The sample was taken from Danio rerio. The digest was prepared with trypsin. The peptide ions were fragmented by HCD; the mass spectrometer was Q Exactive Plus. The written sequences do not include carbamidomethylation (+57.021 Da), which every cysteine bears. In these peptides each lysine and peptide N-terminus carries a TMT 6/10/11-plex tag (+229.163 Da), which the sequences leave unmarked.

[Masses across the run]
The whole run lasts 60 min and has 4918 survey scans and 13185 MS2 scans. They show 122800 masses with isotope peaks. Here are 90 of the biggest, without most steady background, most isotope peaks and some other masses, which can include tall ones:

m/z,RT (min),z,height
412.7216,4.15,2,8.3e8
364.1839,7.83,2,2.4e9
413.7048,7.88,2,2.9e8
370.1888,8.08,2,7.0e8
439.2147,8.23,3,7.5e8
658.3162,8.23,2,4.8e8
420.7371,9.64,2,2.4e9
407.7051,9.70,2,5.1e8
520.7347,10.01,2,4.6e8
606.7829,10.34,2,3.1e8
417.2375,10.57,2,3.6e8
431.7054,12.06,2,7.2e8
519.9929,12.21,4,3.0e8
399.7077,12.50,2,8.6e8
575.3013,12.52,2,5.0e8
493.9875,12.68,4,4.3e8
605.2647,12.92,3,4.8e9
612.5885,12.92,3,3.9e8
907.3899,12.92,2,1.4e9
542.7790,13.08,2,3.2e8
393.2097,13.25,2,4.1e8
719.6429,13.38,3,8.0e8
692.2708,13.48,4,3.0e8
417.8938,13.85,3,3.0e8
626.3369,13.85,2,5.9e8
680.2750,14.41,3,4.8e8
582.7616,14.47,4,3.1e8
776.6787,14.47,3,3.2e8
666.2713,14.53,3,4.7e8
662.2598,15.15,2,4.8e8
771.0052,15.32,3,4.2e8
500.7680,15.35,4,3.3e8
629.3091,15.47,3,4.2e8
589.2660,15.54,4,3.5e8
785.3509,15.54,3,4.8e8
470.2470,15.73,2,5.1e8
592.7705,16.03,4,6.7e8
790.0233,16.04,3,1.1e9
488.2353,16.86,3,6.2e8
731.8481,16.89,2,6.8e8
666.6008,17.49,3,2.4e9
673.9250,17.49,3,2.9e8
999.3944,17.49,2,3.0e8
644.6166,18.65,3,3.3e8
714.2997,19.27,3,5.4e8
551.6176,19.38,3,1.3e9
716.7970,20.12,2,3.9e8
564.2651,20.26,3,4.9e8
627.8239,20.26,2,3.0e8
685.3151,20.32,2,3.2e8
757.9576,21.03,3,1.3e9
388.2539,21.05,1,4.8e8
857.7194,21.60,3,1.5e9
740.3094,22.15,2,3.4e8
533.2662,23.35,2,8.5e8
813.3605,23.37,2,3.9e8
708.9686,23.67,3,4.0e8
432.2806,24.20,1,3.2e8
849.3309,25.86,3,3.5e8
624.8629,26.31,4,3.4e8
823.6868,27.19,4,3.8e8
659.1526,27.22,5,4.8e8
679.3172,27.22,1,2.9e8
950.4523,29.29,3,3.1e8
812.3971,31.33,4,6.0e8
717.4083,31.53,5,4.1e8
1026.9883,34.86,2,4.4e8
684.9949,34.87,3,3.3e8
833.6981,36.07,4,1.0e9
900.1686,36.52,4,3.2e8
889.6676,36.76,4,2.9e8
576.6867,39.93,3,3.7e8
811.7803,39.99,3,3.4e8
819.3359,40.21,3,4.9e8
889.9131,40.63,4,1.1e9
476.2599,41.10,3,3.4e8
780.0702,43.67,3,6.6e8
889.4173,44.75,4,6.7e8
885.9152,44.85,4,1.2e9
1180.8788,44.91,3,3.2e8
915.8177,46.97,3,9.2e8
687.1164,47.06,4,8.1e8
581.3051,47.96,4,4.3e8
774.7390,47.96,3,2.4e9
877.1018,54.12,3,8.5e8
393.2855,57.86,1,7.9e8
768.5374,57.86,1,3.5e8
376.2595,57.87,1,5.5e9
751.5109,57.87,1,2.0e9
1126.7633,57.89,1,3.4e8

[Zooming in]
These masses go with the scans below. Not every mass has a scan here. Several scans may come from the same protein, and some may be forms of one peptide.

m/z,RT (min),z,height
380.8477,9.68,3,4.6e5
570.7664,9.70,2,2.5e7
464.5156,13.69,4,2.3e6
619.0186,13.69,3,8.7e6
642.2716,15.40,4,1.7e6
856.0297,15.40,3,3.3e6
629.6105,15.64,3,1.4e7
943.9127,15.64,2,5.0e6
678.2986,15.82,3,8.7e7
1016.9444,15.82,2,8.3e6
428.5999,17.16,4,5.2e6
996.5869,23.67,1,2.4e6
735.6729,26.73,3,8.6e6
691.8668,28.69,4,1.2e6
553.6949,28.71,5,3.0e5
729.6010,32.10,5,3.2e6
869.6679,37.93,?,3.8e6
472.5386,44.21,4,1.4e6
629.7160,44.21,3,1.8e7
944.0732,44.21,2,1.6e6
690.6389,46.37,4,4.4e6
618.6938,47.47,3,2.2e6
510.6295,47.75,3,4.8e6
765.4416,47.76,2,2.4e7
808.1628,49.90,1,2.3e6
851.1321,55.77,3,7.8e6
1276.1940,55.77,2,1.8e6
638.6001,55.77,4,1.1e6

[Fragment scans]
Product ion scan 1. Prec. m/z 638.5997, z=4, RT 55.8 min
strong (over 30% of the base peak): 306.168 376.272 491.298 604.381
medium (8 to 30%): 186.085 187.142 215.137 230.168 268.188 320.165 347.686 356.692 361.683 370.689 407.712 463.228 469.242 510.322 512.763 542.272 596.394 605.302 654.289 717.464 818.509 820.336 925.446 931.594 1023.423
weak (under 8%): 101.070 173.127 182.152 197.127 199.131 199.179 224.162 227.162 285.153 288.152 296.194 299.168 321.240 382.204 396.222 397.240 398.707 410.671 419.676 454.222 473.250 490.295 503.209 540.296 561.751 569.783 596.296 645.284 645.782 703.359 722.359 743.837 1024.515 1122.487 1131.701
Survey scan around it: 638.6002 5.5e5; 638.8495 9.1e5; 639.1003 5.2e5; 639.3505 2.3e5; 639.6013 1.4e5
Candidate peptides:
- DGAS(+79.97)PTGQVNAITVLTLLDK: 99%
Matched peaks: 101.070 immonium Q | 186.085 GQ internal | 187.142 IT-CO internal | 197.127 IT-H2O internal | 215.137 IT internal | 230.168 intact tag | 285.153 GQV internal | 299.168 NAI internal | 376.272 y1 | 473.250 b3 | 491.298 y2 | 542.272 b4-H3PO4 | 604.381 y3 | 717.464 y4 | 818.509 y5 | 820.336 b6-H2O | 925.446 b8-H3PO4 | 931.594 y6 | 1023.423 b8 | 1024.515 b9-H3PO4 | 1122.487 b9 | 1131.701 y8

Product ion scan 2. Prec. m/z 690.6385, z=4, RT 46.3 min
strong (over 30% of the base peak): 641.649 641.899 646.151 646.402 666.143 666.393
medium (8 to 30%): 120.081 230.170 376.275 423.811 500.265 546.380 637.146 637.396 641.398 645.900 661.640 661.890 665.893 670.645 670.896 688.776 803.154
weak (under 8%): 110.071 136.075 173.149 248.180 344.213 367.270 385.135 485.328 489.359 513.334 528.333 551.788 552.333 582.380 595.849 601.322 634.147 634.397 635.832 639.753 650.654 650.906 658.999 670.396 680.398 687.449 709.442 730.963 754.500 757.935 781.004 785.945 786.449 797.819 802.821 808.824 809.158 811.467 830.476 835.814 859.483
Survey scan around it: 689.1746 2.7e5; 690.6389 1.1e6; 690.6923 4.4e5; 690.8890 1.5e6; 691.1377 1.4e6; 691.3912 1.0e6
Candidate peptides:
- NS(+79.97)SFKVSPLT(+79.97)FSIKK: 30%
- NS(+79.97)SFKVSPLTFS(+79.97)IKK: 30%
- NSS(+79.97)FKVSPLT(+79.97)FSIKK: 20%
- NSS(+79.97)FKVSPLTFS(+79.97)IKK: 20%
These differ only in where the modification sits.
Matched peaks for the leading candidate: 120.081 immonium F | 230.170 intact tag | 344.213 b1 | 367.270 y2++ | 376.275 y1 | 423.811 y3++ | 500.265 b3-H3PO4 | 551.788 b5++ | 552.333 b6-H3PO4++ | 582.380 y6-H3PO4++ | 595.849 b7-H3PO4++ | 601.322 b6++ | 635.832 b7-H2O++ | 666.143 precursor-H3PO4++++ | 666.393 precursor-H3PO4++++ M+1 | 687.449 y8-H3PO4++ | 730.963 y9-H3PO4++

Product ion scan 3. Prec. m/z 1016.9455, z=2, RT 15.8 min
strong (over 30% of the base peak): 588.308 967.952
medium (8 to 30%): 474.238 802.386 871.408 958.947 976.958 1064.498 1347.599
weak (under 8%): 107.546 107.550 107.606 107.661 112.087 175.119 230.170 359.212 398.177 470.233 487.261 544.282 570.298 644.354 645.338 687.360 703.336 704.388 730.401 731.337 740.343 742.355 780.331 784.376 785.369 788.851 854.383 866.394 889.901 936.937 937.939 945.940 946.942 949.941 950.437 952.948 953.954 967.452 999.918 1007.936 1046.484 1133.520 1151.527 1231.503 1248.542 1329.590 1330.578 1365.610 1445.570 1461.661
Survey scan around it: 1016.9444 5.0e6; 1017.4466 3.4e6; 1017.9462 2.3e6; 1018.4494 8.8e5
Candidate peptides:
- EDGRDS(+79.97)PTYDTPSQR: 99%
Matched peaks: 112.087 immonium R-NH3 | 175.119 y1 | 230.170 intact tag | 359.212 b1 | 470.233 y4-NH3 | 474.238 b2 | 487.261 y4 | 570.298 y5-H2O | 588.308 y5 | 687.360 b4 | 703.336 y6 | 731.337 y13-H3PO4++ | 780.331 y13++ | 784.376 b5-H2O | 788.851 y14-H3PO4++ | 802.386 b5 | 866.394 y7 | 871.408 b6-H3PO4 | 967.452 y8 | 967.952 precursor-H3PO4++ | 1007.936 precursor-H2O++ | 1046.484 y9-H2O | 1064.498 y9 | 1133.520 y10-H3PO4 | 1231.503 y10 | 1248.542 y11-H3PO4 | 1347.599 b10-H3PO4 | 1445.570 b10 | 1461.661 y13-H3PO4

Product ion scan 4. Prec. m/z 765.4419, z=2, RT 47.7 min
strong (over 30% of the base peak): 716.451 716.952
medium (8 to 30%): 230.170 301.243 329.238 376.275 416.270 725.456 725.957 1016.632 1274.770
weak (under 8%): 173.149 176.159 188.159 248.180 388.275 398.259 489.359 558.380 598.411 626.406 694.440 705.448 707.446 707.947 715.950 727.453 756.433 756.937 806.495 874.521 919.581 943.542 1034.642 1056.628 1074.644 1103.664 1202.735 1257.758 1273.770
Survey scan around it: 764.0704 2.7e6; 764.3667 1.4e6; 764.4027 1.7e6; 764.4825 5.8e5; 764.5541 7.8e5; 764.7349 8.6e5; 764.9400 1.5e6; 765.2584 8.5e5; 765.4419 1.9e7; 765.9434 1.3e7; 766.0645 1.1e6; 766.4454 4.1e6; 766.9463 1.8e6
Candidate peptides:
- VSPLTFS(+79.97)IK: 99%
Matched peaks: 230.170 intact tag | 301.243 a1 | 329.238 b1 | 376.275 y1 | 388.275 a2 | 398.259 b2-H2O | 416.270 b2 | 489.359 y2 | 558.380 y3-H3PO4 | 598.411 a4 | 626.406 b4 | 705.448 y4-H3PO4 | 716.451 precursor-H3PO4++ | 716.952 precursor-H3PO4++ M+1 | 727.453 b5 | 756.433 precursor-H2O++ | 756.937 precursor-H2O++ M+1 | 806.495 y5-H3PO4 | 874.521 b6 | 919.581 y6-H3PO4 | 943.542 b7-H3PO4 | 1016.632 y7-H3PO4 | 1056.628 b8-H3PO4 | 1103.664 y8-H3PO4

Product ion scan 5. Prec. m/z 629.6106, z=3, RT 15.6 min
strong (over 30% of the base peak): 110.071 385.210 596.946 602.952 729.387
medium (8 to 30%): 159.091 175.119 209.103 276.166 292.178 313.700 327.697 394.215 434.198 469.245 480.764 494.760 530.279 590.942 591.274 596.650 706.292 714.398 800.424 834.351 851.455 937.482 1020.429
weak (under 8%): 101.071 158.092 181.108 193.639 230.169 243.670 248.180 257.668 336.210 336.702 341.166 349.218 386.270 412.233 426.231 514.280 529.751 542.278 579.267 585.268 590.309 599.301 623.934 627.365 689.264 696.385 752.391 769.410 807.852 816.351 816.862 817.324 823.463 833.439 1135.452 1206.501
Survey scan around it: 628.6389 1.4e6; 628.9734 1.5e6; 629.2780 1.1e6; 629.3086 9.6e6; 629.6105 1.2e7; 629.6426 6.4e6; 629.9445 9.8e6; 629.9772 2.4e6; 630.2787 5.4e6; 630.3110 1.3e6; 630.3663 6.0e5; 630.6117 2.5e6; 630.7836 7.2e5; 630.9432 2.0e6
Candidate peptides:
- RQS(+79.97)ADWQNCQER: 99%
Matched peaks: 101.071 immonium Q | 158.092 y1-NH3 | 159.091 immonium W | 175.119 y1 | 193.639 b1++ | 230.169 intact tag | 257.668 b2++ | 292.178 b3-H3PO4++ | 327.697 b4-H3PO4++ | 341.166 b3++ | 385.210 b5-H3PO4++ | 386.270 b1 | 434.198 b5++ | 542.278 b7-H3PO4++ | 596.946 precursor-H3PO4+++ | 599.301 b8-H3PO4++ | 623.934 precursor-NH3+++ | 689.264 y5-NH3 | 706.292 y5 | 769.410 b5-H3PO4 | 817.324 y6-NH3 | 834.351 y6 | 1020.429 y7 | 1135.452 y8 | 1206.501 y9

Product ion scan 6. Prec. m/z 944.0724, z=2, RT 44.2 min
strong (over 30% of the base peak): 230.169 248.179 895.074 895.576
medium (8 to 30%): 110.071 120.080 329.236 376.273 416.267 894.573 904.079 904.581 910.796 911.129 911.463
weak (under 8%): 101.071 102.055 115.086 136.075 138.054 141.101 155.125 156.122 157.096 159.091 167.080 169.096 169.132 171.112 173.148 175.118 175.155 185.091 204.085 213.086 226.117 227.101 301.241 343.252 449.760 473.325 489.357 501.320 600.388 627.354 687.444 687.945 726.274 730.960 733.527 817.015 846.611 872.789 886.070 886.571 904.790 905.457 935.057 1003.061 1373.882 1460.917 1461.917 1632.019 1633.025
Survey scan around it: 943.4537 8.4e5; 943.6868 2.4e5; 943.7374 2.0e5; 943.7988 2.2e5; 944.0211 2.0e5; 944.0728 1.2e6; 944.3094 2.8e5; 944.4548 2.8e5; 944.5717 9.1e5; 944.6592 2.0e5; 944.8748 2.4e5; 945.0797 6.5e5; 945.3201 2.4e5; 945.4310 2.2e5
Candidate peptides:
- VSPLTFS(+79.97)IKK: 50%
- VSPLT(+79.97)FSIKK: 50%
These differ only in where the modification sits.
Matched peaks for the leading candidate: 120.080 immonium F | 230.169 intact tag | 301.241 a1 | 329.236 b1 | 376.273 y1 | 416.267 b2 | 687.444 y8-H3PO4++ | 687.945 y8-H3PO4++ M+1 | 730.960 y9-H3PO4++ | 733.527 y2 | 846.611 y3 | 895.074 precursor-H3PO4++ | 895.576 precursor-H3PO4++ M+1 | 935.057 precursor-H2O++ | 1373.882 y8-H3PO4 | 1460.917 y9-H3PO4 | 1461.917 y9-H3PO4 M+1

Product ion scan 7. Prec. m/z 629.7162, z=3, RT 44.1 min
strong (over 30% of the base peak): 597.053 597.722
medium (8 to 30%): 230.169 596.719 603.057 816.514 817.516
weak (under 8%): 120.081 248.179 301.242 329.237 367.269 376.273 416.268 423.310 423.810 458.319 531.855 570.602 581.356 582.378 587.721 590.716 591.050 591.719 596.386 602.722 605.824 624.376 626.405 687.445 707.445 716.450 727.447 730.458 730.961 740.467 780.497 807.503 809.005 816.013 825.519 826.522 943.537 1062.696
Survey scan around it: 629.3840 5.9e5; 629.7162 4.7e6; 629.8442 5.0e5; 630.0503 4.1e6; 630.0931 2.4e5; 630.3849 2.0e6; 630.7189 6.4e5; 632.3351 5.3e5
Against scan 4, this peptide measures about 357.26 Da heavier. The peaks in common include scan 4's b1, b2, b4, b5 and y1.
Candidate peptides:
- VSPLTFS(+79.97)IKK: 99%
Matched peaks: 120.081 immonium F | 230.169 intact tag | 301.242 a1 | 329.237 b1 | 367.269 y2++ | 376.273 y1 | 416.268 b2 | 423.810 y3++ | 458.319 y4-H3PO4++ | 531.855 y5-H3PO4++ | 582.378 y6-H3PO4++ | 597.053 precursor-H3PO4+++ | 626.405 b4 | 687.445 y8-H3PO4++ | 707.445 b9-H3PO4++ | 727.447 b5 | 730.961 y9-H3PO4++ | 943.537 b7-H3PO4 | 1062.696 y5-H3PO4

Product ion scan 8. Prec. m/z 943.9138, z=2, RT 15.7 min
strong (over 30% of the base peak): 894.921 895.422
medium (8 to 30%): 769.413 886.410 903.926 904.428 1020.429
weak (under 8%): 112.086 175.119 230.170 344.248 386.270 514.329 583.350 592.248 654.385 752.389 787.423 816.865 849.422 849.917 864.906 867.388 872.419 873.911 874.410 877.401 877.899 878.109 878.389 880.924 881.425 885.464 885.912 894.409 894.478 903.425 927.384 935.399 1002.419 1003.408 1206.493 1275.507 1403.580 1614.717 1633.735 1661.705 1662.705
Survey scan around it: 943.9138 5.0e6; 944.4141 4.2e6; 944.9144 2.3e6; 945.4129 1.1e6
The same neutral mass as scan 5, at another charge and at about the same time. The peaks in common include scan 5's b1, y1, y7 and y9.
Candidate peptides:
- RQS(+79.97)ADWQNCQER: 99%
Matched peaks: 112.086 immonium R-NH3 | 175.119 y1 | 230.170 intact tag | 386.270 b1 | 514.329 b2 | 583.350 b3-H3PO4 | 592.248 y4 | 654.385 b4-H3PO4 | 769.413 b5-H3PO4 | 867.388 b5 | 894.921 precursor-H3PO4++ | 895.422 precursor-H3PO4++ M+1 | 935.399 precursor-NH3++ | 1002.419 y7-H2O | 1003.408 y7-NH3 | 1020.429 y7 | 1206.493 y9 | 1275.507 y10-H3PO4 | 1403.580 y11-H3PO4 | 1614.717 b11-H3PO4

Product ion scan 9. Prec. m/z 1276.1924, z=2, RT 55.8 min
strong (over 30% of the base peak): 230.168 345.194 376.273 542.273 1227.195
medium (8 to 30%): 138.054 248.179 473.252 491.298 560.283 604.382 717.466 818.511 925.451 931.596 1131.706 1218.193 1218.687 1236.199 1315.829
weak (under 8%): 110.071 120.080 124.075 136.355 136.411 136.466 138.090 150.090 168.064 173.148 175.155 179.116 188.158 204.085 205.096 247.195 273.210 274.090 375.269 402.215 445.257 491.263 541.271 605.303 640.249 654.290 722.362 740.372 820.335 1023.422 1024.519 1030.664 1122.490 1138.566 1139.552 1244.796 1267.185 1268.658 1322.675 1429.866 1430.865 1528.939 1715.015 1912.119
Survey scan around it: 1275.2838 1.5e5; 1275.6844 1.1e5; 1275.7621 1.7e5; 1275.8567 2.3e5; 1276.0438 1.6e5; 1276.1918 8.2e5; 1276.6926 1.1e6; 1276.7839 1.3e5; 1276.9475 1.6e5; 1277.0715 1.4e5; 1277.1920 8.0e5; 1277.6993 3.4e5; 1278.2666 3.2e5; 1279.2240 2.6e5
The same neutral mass as scan 1, in a different charge state and at about the same time. Recurring here: that scan's b9, y1, y2, y3, y4, y5, y6 and y8.
Candidate peptides:
- DGAS(+79.97)PTGQVNAITVLTLLDK: 99%
Matched peaks: 230.168 intact tag | 345.194 b1 | 376.273 y1 | 402.215 b2 | 445.257 a3 | 473.252 b3 | 491.298 y2 | 542.273 b4-H3PO4 | 604.382 y3 | 640.249 b4 | 717.466 y4 | 740.372 b6-H3PO4 | 818.511 y5 | 820.335 b6-H2O | 925.451 b8-H3PO4 | 931.596 y6 | 1023.422 b8 | 1024.519 b9-H3PO4 | 1030.664 y7 | 1122.490 b9 | 1131.706 y8 | 1138.566 b10-H3PO4 | 1227.195 precursor-H3PO4++ | 1244.796 y9 | 1267.185 precursor-H2O++ | 1315.829 y10 | 1322.675 b12-H3PO4 | 1429.866 y11 | 1430.865 y11 M+1 | 1528.939 y12 | 1912.119 y16

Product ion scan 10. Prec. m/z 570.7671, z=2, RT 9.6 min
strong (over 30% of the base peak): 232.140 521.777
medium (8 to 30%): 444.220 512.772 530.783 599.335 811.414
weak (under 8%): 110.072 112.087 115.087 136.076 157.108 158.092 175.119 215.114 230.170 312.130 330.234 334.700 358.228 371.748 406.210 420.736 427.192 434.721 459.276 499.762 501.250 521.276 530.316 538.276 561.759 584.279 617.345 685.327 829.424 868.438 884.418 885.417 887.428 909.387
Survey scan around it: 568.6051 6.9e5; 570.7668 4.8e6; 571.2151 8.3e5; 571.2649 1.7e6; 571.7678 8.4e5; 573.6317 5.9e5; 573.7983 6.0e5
Candidate peptides:
- QTAS(+79.97)PDGR: 99%
Matched peaks: 112.087 immonium R-NH3 | 157.108 y1-H2O | 158.092 y1-NH3 | 175.119 y1 | 215.114 y2-NH3 | 230.170 intact tag | 232.140 y2 | 330.234 a1 | 358.228 b1 | 427.192 y4-NH3 | 444.220 y4 | 459.276 b2 | 521.777 precursor-H3PO4++ | 530.316 b3 | 561.759 precursor-H2O++ | 584.279 y6-H3PO4 | 599.335 b4-H3PO4 | 685.327 y7-H3PO4 | 811.414 b6-H3PO4 | 868.438 b7-H3PO4 | 909.387 b6

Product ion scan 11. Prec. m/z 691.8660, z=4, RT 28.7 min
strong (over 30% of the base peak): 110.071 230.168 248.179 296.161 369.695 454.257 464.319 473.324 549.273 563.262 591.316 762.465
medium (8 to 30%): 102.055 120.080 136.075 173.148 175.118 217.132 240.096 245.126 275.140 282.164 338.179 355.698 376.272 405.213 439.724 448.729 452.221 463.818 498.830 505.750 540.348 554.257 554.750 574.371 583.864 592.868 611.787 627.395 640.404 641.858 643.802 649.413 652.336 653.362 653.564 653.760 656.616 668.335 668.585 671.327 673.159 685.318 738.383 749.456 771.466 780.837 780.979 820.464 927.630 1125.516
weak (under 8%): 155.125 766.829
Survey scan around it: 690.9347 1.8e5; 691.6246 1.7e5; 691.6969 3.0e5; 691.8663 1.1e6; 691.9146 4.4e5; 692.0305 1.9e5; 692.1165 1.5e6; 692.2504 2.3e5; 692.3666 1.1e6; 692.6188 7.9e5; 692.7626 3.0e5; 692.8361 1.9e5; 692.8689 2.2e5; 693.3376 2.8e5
Candidate peptides:
- SHHFASNDPFISTS(+79.97)PKPK: 95%
Matched peaks: 110.071 immonium H | 120.080 immonium F | 217.132 PF-CO internal | 230.168 intact tag | 245.126 PF internal | 296.161 b3++ | 369.695 b4++ | 376.272 y1 | 405.213 b5++ | 439.724 b6-H2O++ | 448.729 b6++ | 454.257 b2 | 464.319 y4++ | 473.324 y2 | 498.830 y5-H3PO4++ | 505.750 b7++ | 554.257 b8-H2O++ | 554.750 b8-NH3++ | 563.262 b8++ | 591.316 b3 | 592.868 y7-H3PO4++ | 611.787 b9++ | 641.858 y7++ | 649.413 y8-H3PO4++ | 685.318 b10++ | 738.383 b4 | 771.466 y10-H3PO4++ | 820.464 y10++ | 927.630 y4 | 1125.516 b8

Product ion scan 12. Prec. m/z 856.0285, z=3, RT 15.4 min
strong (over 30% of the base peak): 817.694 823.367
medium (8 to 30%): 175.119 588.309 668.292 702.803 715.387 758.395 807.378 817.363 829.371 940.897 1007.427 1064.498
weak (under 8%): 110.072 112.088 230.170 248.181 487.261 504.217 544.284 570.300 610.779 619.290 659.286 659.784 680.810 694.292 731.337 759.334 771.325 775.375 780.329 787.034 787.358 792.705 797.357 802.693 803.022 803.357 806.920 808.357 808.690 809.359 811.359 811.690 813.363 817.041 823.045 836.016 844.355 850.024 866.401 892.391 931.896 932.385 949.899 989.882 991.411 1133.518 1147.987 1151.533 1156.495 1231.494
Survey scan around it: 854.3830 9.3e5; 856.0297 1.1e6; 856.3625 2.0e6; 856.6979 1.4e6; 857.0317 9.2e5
Candidate peptides:
- CSEREDGRDS(+79.97)PTYDTPSQR selected as M+1: 90%
Matched peaks: 112.088 immonium R-NH3 | 175.119 y1 | 230.170 intact tag | 487.261 y4 | 570.300 y5-H2O | 588.309 y5 | 659.286 b9-NH3++ | 659.784 b9-NH3++ M+1 | 731.337 y13-H3PO4++ | 771.325 y13-H2O++ | 780.329 y13++ | 823.045 precursor-H3PO4+++ | 850.024 precursor-NH3+++ | 866.401 y7 | 1064.498 y9 | 1133.518 y10-H3PO4 | 1231.494 y10

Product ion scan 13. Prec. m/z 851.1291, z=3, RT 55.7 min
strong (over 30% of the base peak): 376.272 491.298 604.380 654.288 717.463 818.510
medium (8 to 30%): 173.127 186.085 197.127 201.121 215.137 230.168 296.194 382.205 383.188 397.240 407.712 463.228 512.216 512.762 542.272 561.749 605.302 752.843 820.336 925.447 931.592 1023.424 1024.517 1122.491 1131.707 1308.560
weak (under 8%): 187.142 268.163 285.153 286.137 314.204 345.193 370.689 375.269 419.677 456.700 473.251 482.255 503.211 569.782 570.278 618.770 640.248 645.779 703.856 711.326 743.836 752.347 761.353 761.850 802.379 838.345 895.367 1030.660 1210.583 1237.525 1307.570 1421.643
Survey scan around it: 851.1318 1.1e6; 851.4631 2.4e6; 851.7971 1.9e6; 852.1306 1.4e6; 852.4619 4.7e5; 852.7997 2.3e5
Same neutral mass as scan 1, at another charge and at about the same time. Recurring here: scan 1's b9, y1, y2, y3, y4, y5, y6 and y8.
Candidate peptides:
- DGAS(+79.97)PTGQVNAITVLTLLDK: 99%
Matched peaks: 173.127 TV-CO internal | 186.085 GQ internal | 187.142 IT-CO internal | 197.127 IT-H2O internal | 201.121 TV internal | 215.137 IT internal | 230.168 intact tag | 285.153 GQV internal | 296.194 ITV-H2O internal | 314.204 ITV internal | 345.193 b1 | 376.272 y1 | 473.251 b3 | 491.298 y2 | 542.272 b4-H3PO4 | 604.380 y3 | 640.248 b4 | 717.463 y4 | 818.510 y5 | 820.336 b6-H2O | 838.345 b6 | 895.367 b7 | 925.447 b8-H3PO4 | 931.592 y6 | 1023.424 b8 | 1024.517 b9-H3PO4 | 1030.660 y7 | 1122.491 b9 | 1131.707 y8 | 1307.570 b11

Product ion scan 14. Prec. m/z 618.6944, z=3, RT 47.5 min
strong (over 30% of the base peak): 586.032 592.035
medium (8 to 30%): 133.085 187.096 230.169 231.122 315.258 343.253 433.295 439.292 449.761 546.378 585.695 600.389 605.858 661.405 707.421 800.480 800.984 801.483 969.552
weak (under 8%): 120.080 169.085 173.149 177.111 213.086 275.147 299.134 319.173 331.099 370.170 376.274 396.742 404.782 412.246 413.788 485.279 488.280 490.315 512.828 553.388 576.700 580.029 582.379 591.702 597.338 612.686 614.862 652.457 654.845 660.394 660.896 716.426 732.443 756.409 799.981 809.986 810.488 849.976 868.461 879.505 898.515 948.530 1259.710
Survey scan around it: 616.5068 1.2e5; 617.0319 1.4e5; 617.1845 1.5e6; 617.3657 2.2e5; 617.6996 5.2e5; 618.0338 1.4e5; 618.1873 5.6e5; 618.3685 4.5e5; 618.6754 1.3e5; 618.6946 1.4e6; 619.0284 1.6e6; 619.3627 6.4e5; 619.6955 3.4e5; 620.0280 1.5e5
Candidate peptides:
- IPLVRS(+79.97)FADIGK: 60%
- IPIVRS(+79.97)FADIGK: 40%
The sequence fits with Ile and with Leu.
Matched peaks for the leading candidate: 120.080 immonium F | 230.169 intact tag | 315.258 a1 | 343.253 b1 | 376.274 y1 | 404.782 b5++ | 433.295 y2 | 439.292 b6-H3PO4++ | 488.280 b6++ | 512.828 b7-H3PO4++ | 546.378 y3 | 553.388 b3 | 586.032 precursor-H3PO4+++ | 597.338 b8++ | 605.858 b9-H3PO4++ | 612.686 precursor-H2O+++ | 652.457 b4 | 654.845 b9++ | 661.405 y4 | 707.421 y11-H3PO4++ | 732.443 y5 | 756.409 y11++ | 879.505 y6 | 948.530 y7-H3PO4

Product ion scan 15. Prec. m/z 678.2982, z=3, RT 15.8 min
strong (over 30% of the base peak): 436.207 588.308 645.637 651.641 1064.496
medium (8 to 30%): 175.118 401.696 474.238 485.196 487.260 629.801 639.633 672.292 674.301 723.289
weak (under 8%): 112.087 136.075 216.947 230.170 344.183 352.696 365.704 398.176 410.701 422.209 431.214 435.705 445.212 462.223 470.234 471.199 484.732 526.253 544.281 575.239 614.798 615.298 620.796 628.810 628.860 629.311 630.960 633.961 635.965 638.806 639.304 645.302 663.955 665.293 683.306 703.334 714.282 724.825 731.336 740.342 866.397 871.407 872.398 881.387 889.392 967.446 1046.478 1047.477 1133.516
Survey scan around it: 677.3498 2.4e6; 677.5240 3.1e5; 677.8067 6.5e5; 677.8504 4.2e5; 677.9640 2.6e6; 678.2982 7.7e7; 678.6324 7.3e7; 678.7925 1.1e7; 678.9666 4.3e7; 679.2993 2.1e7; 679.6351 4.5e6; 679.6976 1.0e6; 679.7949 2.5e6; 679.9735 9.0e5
Same neutral mass as scan 3, in a different charge state and at about the same time. Shared peaks include that scan's b2, y1, y4, y5, y6, y7, y8 and y9.
Candidate peptides:
- EDGRDS(+79.97)PTYDTPSQR: 99%
Matched peaks: 112.087 immonium R-NH3 | 136.075 immonium Y | 175.118 y1 | 230.170 intact tag | 344.183 b4++ | 401.696 b5++ | 436.207 b6-H3PO4++ | 470.234 y4-NH3 | 474.238 b2 | 484.732 b7-H3PO4++ | 485.196 b6++ | 487.260 y4 | 575.239 b8-H2O++ | 588.308 y5 | 645.637 precursor-H3PO4+++ | 672.292 precursor-H2O+++ | 674.301 b10-H3PO4++ | 703.334 y6 | 714.282 b10-H2O++ | 723.289 b10++ | 724.825 b11-H3PO4++ | 731.336 y13-H3PO4++ | 866.397 y7 | 871.407 b6-H3PO4 | 967.446 y8 | 1046.478 y9-H2O | 1047.477 y9-NH3 | 1064.496 y9 | 1133.516 y10-H3PO4

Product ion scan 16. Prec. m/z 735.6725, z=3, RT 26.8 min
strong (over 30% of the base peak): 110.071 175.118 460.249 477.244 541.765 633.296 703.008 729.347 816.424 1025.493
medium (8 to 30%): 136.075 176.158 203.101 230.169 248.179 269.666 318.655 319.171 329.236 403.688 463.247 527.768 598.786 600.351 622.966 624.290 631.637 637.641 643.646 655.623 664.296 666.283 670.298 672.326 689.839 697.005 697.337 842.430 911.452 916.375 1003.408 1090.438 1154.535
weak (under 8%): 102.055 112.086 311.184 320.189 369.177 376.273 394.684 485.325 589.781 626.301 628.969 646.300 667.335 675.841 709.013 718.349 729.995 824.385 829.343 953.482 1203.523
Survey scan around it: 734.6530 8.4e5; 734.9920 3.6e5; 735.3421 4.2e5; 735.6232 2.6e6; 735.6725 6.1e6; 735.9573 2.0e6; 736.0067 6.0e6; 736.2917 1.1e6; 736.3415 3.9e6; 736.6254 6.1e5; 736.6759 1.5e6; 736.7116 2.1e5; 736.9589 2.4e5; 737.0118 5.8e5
Candidate peptides:
- VGVDTDHENS(+79.97)IGPDGVER: 99%
Matched peaks: 102.055 immonium E | 110.071 immonium H | 112.086 immonium R-NH3 | 175.118 y1 | 230.169 intact tag | 329.236 b1 | 369.177 PDGV internal | 460.249 y4 | 477.244 b7++ | 485.325 b3 | 541.765 b8++ | 589.781 b9-H2O++ | 598.786 b9++ | 600.351 b4 | 633.296 b10-H3PO4++ | 646.300 y12-H3PO4++ | 672.326 y6 | 689.839 b11-H3PO4++ | 703.008 precursor-H3PO4+++ | 718.349 b12-H3PO4++ | 729.347 y7 | 729.995 precursor-NH3+++ | 816.424 b6 | 824.385 b14-H3PO4++ | 842.430 y8 | 911.452 y9-H3PO4 | 953.482 b7 | 1025.493 y10-H3PO4 | 1154.535 y11-H3PO4

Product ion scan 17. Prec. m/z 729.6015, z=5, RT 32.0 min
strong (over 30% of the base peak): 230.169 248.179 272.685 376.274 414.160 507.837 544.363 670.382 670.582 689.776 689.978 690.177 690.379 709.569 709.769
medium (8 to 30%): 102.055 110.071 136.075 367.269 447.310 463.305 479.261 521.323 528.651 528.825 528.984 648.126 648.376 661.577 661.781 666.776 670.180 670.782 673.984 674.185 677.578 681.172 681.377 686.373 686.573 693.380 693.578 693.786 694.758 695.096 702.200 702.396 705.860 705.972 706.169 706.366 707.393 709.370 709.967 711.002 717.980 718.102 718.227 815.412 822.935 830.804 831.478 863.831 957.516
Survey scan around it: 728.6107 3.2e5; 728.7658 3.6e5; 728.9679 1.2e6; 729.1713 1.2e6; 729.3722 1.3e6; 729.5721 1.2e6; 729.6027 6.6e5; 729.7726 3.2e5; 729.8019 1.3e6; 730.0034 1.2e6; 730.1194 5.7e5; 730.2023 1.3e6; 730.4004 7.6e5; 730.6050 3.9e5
Candidate peptides:
- SIPPRPKPPSGKS(+79.97)T(+79.97)PVNVPGSGDPAK: 15%
- SIPPRPKPPS(+79.97)GKST(+79.97)PVNVPGSGDPAK: 15%
- SIPPRPKPPS(+79.97)GKS(+79.97)TPVNVPGSGDPAK: 10%
- S(+79.97)IPPRPKPPSGKST(+79.97)PVNVPGSGDPAK: 10%
These differ only in where the modification sits.
Matched peaks for the leading candidate: 230.169 intact tag | 272.685 y3++ | 376.274 y1 | 447.310 y2 | 479.261 y8++ | 544.363 y3 | 957.516 y8

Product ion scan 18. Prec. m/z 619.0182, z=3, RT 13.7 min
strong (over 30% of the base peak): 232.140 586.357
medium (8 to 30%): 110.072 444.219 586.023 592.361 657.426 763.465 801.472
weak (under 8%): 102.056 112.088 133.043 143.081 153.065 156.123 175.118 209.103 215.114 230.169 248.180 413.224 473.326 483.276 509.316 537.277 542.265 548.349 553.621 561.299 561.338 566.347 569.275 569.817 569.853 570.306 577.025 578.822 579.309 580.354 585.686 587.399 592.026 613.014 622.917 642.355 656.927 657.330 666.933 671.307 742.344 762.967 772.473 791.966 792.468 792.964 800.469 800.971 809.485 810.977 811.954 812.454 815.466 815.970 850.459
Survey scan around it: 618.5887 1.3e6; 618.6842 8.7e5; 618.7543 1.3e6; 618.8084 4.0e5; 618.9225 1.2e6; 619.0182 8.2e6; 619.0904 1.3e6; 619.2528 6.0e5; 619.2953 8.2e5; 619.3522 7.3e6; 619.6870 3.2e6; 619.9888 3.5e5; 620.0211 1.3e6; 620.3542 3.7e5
Compared with scan 10, this peptide measures about 714.51 Da heavier. Recurring here: that scan's y1, y2 and y4.
Candidate peptides:
- KKQTAS(+79.97)PDGR: 99%
Matched peaks: 112.088 immonium R-NH3 | 175.118 y1 | 215.114 y2-NH3 | 230.169 intact tag | 232.140 y2 | 444.219 y4 | 586.357 precursor-H3PO4+++ | 587.399 b4++ | 613.014 precursor-H2O+++ | 622.917 b5++ | 657.426 b6-H3PO4++ | 763.465 b8-H3PO4++ | 812.454 b8++

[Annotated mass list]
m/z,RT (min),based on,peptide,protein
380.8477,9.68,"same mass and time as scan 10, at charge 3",QTAS(+79.97)PDGR,rerea
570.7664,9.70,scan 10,QTAS(+79.97)PDGR,rerea
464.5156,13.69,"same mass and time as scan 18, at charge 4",KKQTAS(+79.97)PDGR,rerea
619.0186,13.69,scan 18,KKQTAS(+79.97)PDGR,rerea
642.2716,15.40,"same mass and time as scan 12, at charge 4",CSEREDGRDS(+79.97)PTYDTPSQR selected as M+1,slc4a7
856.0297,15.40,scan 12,CSEREDGRDS(+79.97)PTYDTPSQR selected as M+1,slc4a7
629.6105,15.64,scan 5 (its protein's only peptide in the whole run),RQS(+79.97)ADWQNCQER,heca (rests on one peptide)
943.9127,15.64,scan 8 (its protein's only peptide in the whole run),RQS(+79.97)ADWQNCQER,heca (rests on one peptide)
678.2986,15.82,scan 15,EDGRDS(+79.97)PTYDTPSQR,slc4a7
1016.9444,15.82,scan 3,EDGRDS(+79.97)PTYDTPSQR,slc4a7
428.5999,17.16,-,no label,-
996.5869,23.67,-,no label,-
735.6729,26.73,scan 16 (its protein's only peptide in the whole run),VGVDTDHENS(+79.97)IGPDGVER,slc9a6a (rests on one peptide)
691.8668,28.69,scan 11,SHHFASNDPFISTS(+79.97)PKPK,eps15l1a
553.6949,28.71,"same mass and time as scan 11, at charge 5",SHHFASNDPFISTS(+79.97)PKPK,eps15l1a
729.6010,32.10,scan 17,SIPPRPKPPSGKS(+79.97)T(+79.97)PVNVPGSGDPAK (only a guess),"eps15l1a, if the peptide is right"
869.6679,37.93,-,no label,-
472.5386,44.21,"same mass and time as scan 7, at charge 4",VSPLTFS(+79.97)IKK,cavin2b
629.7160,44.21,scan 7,VSPLTFS(+79.97)IKK,cavin2b
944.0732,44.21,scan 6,VSPLTFS(+79.97)IKK (site uncertain),cavin2b
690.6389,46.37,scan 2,NS(+79.97)SFKVSPLT(+79.97)FSIKK (site uncertain),cavin2b
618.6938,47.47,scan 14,IPLVRS(+79.97)FADIGK (I or L uncertain),slc4a7
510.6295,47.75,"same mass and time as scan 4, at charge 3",VSPLTFS(+79.97)IK,cavin2b
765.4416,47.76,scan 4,VSPLTFS(+79.97)IK,cavin2b
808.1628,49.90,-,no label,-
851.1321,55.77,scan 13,DGAS(+79.97)PTGQVNAITVLTLLDK,cavin2b
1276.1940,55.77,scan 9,DGAS(+79.97)PTGQVNAITVLTLLDK,cavin2b
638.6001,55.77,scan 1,DGAS(+79.97)PTGQVNAITVLTLLDK,cavin2b

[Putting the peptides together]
- Scans 1, 2, 4, 6, 7, 9 and 13: 4 peptides of Caveolae-associated protein 2b (cavin2b, F1R665). These scans cover residues 70-89 and 319-333 of its 474 residues.
- Scans 3, 12, 14 and 15: 3 peptides of Anion exchange protein (slc4a7, A0A8M9PN97). These scans cover residues 84-102 and 237-248 of its 1285 residues.
- Scans 10 and 18: 2 peptides of Arginine-glutamic acid dipeptide repeats protein isoform X1 (rerea, A0AC58ILD3). These scans cover residues 546-555 of its 1531 residues.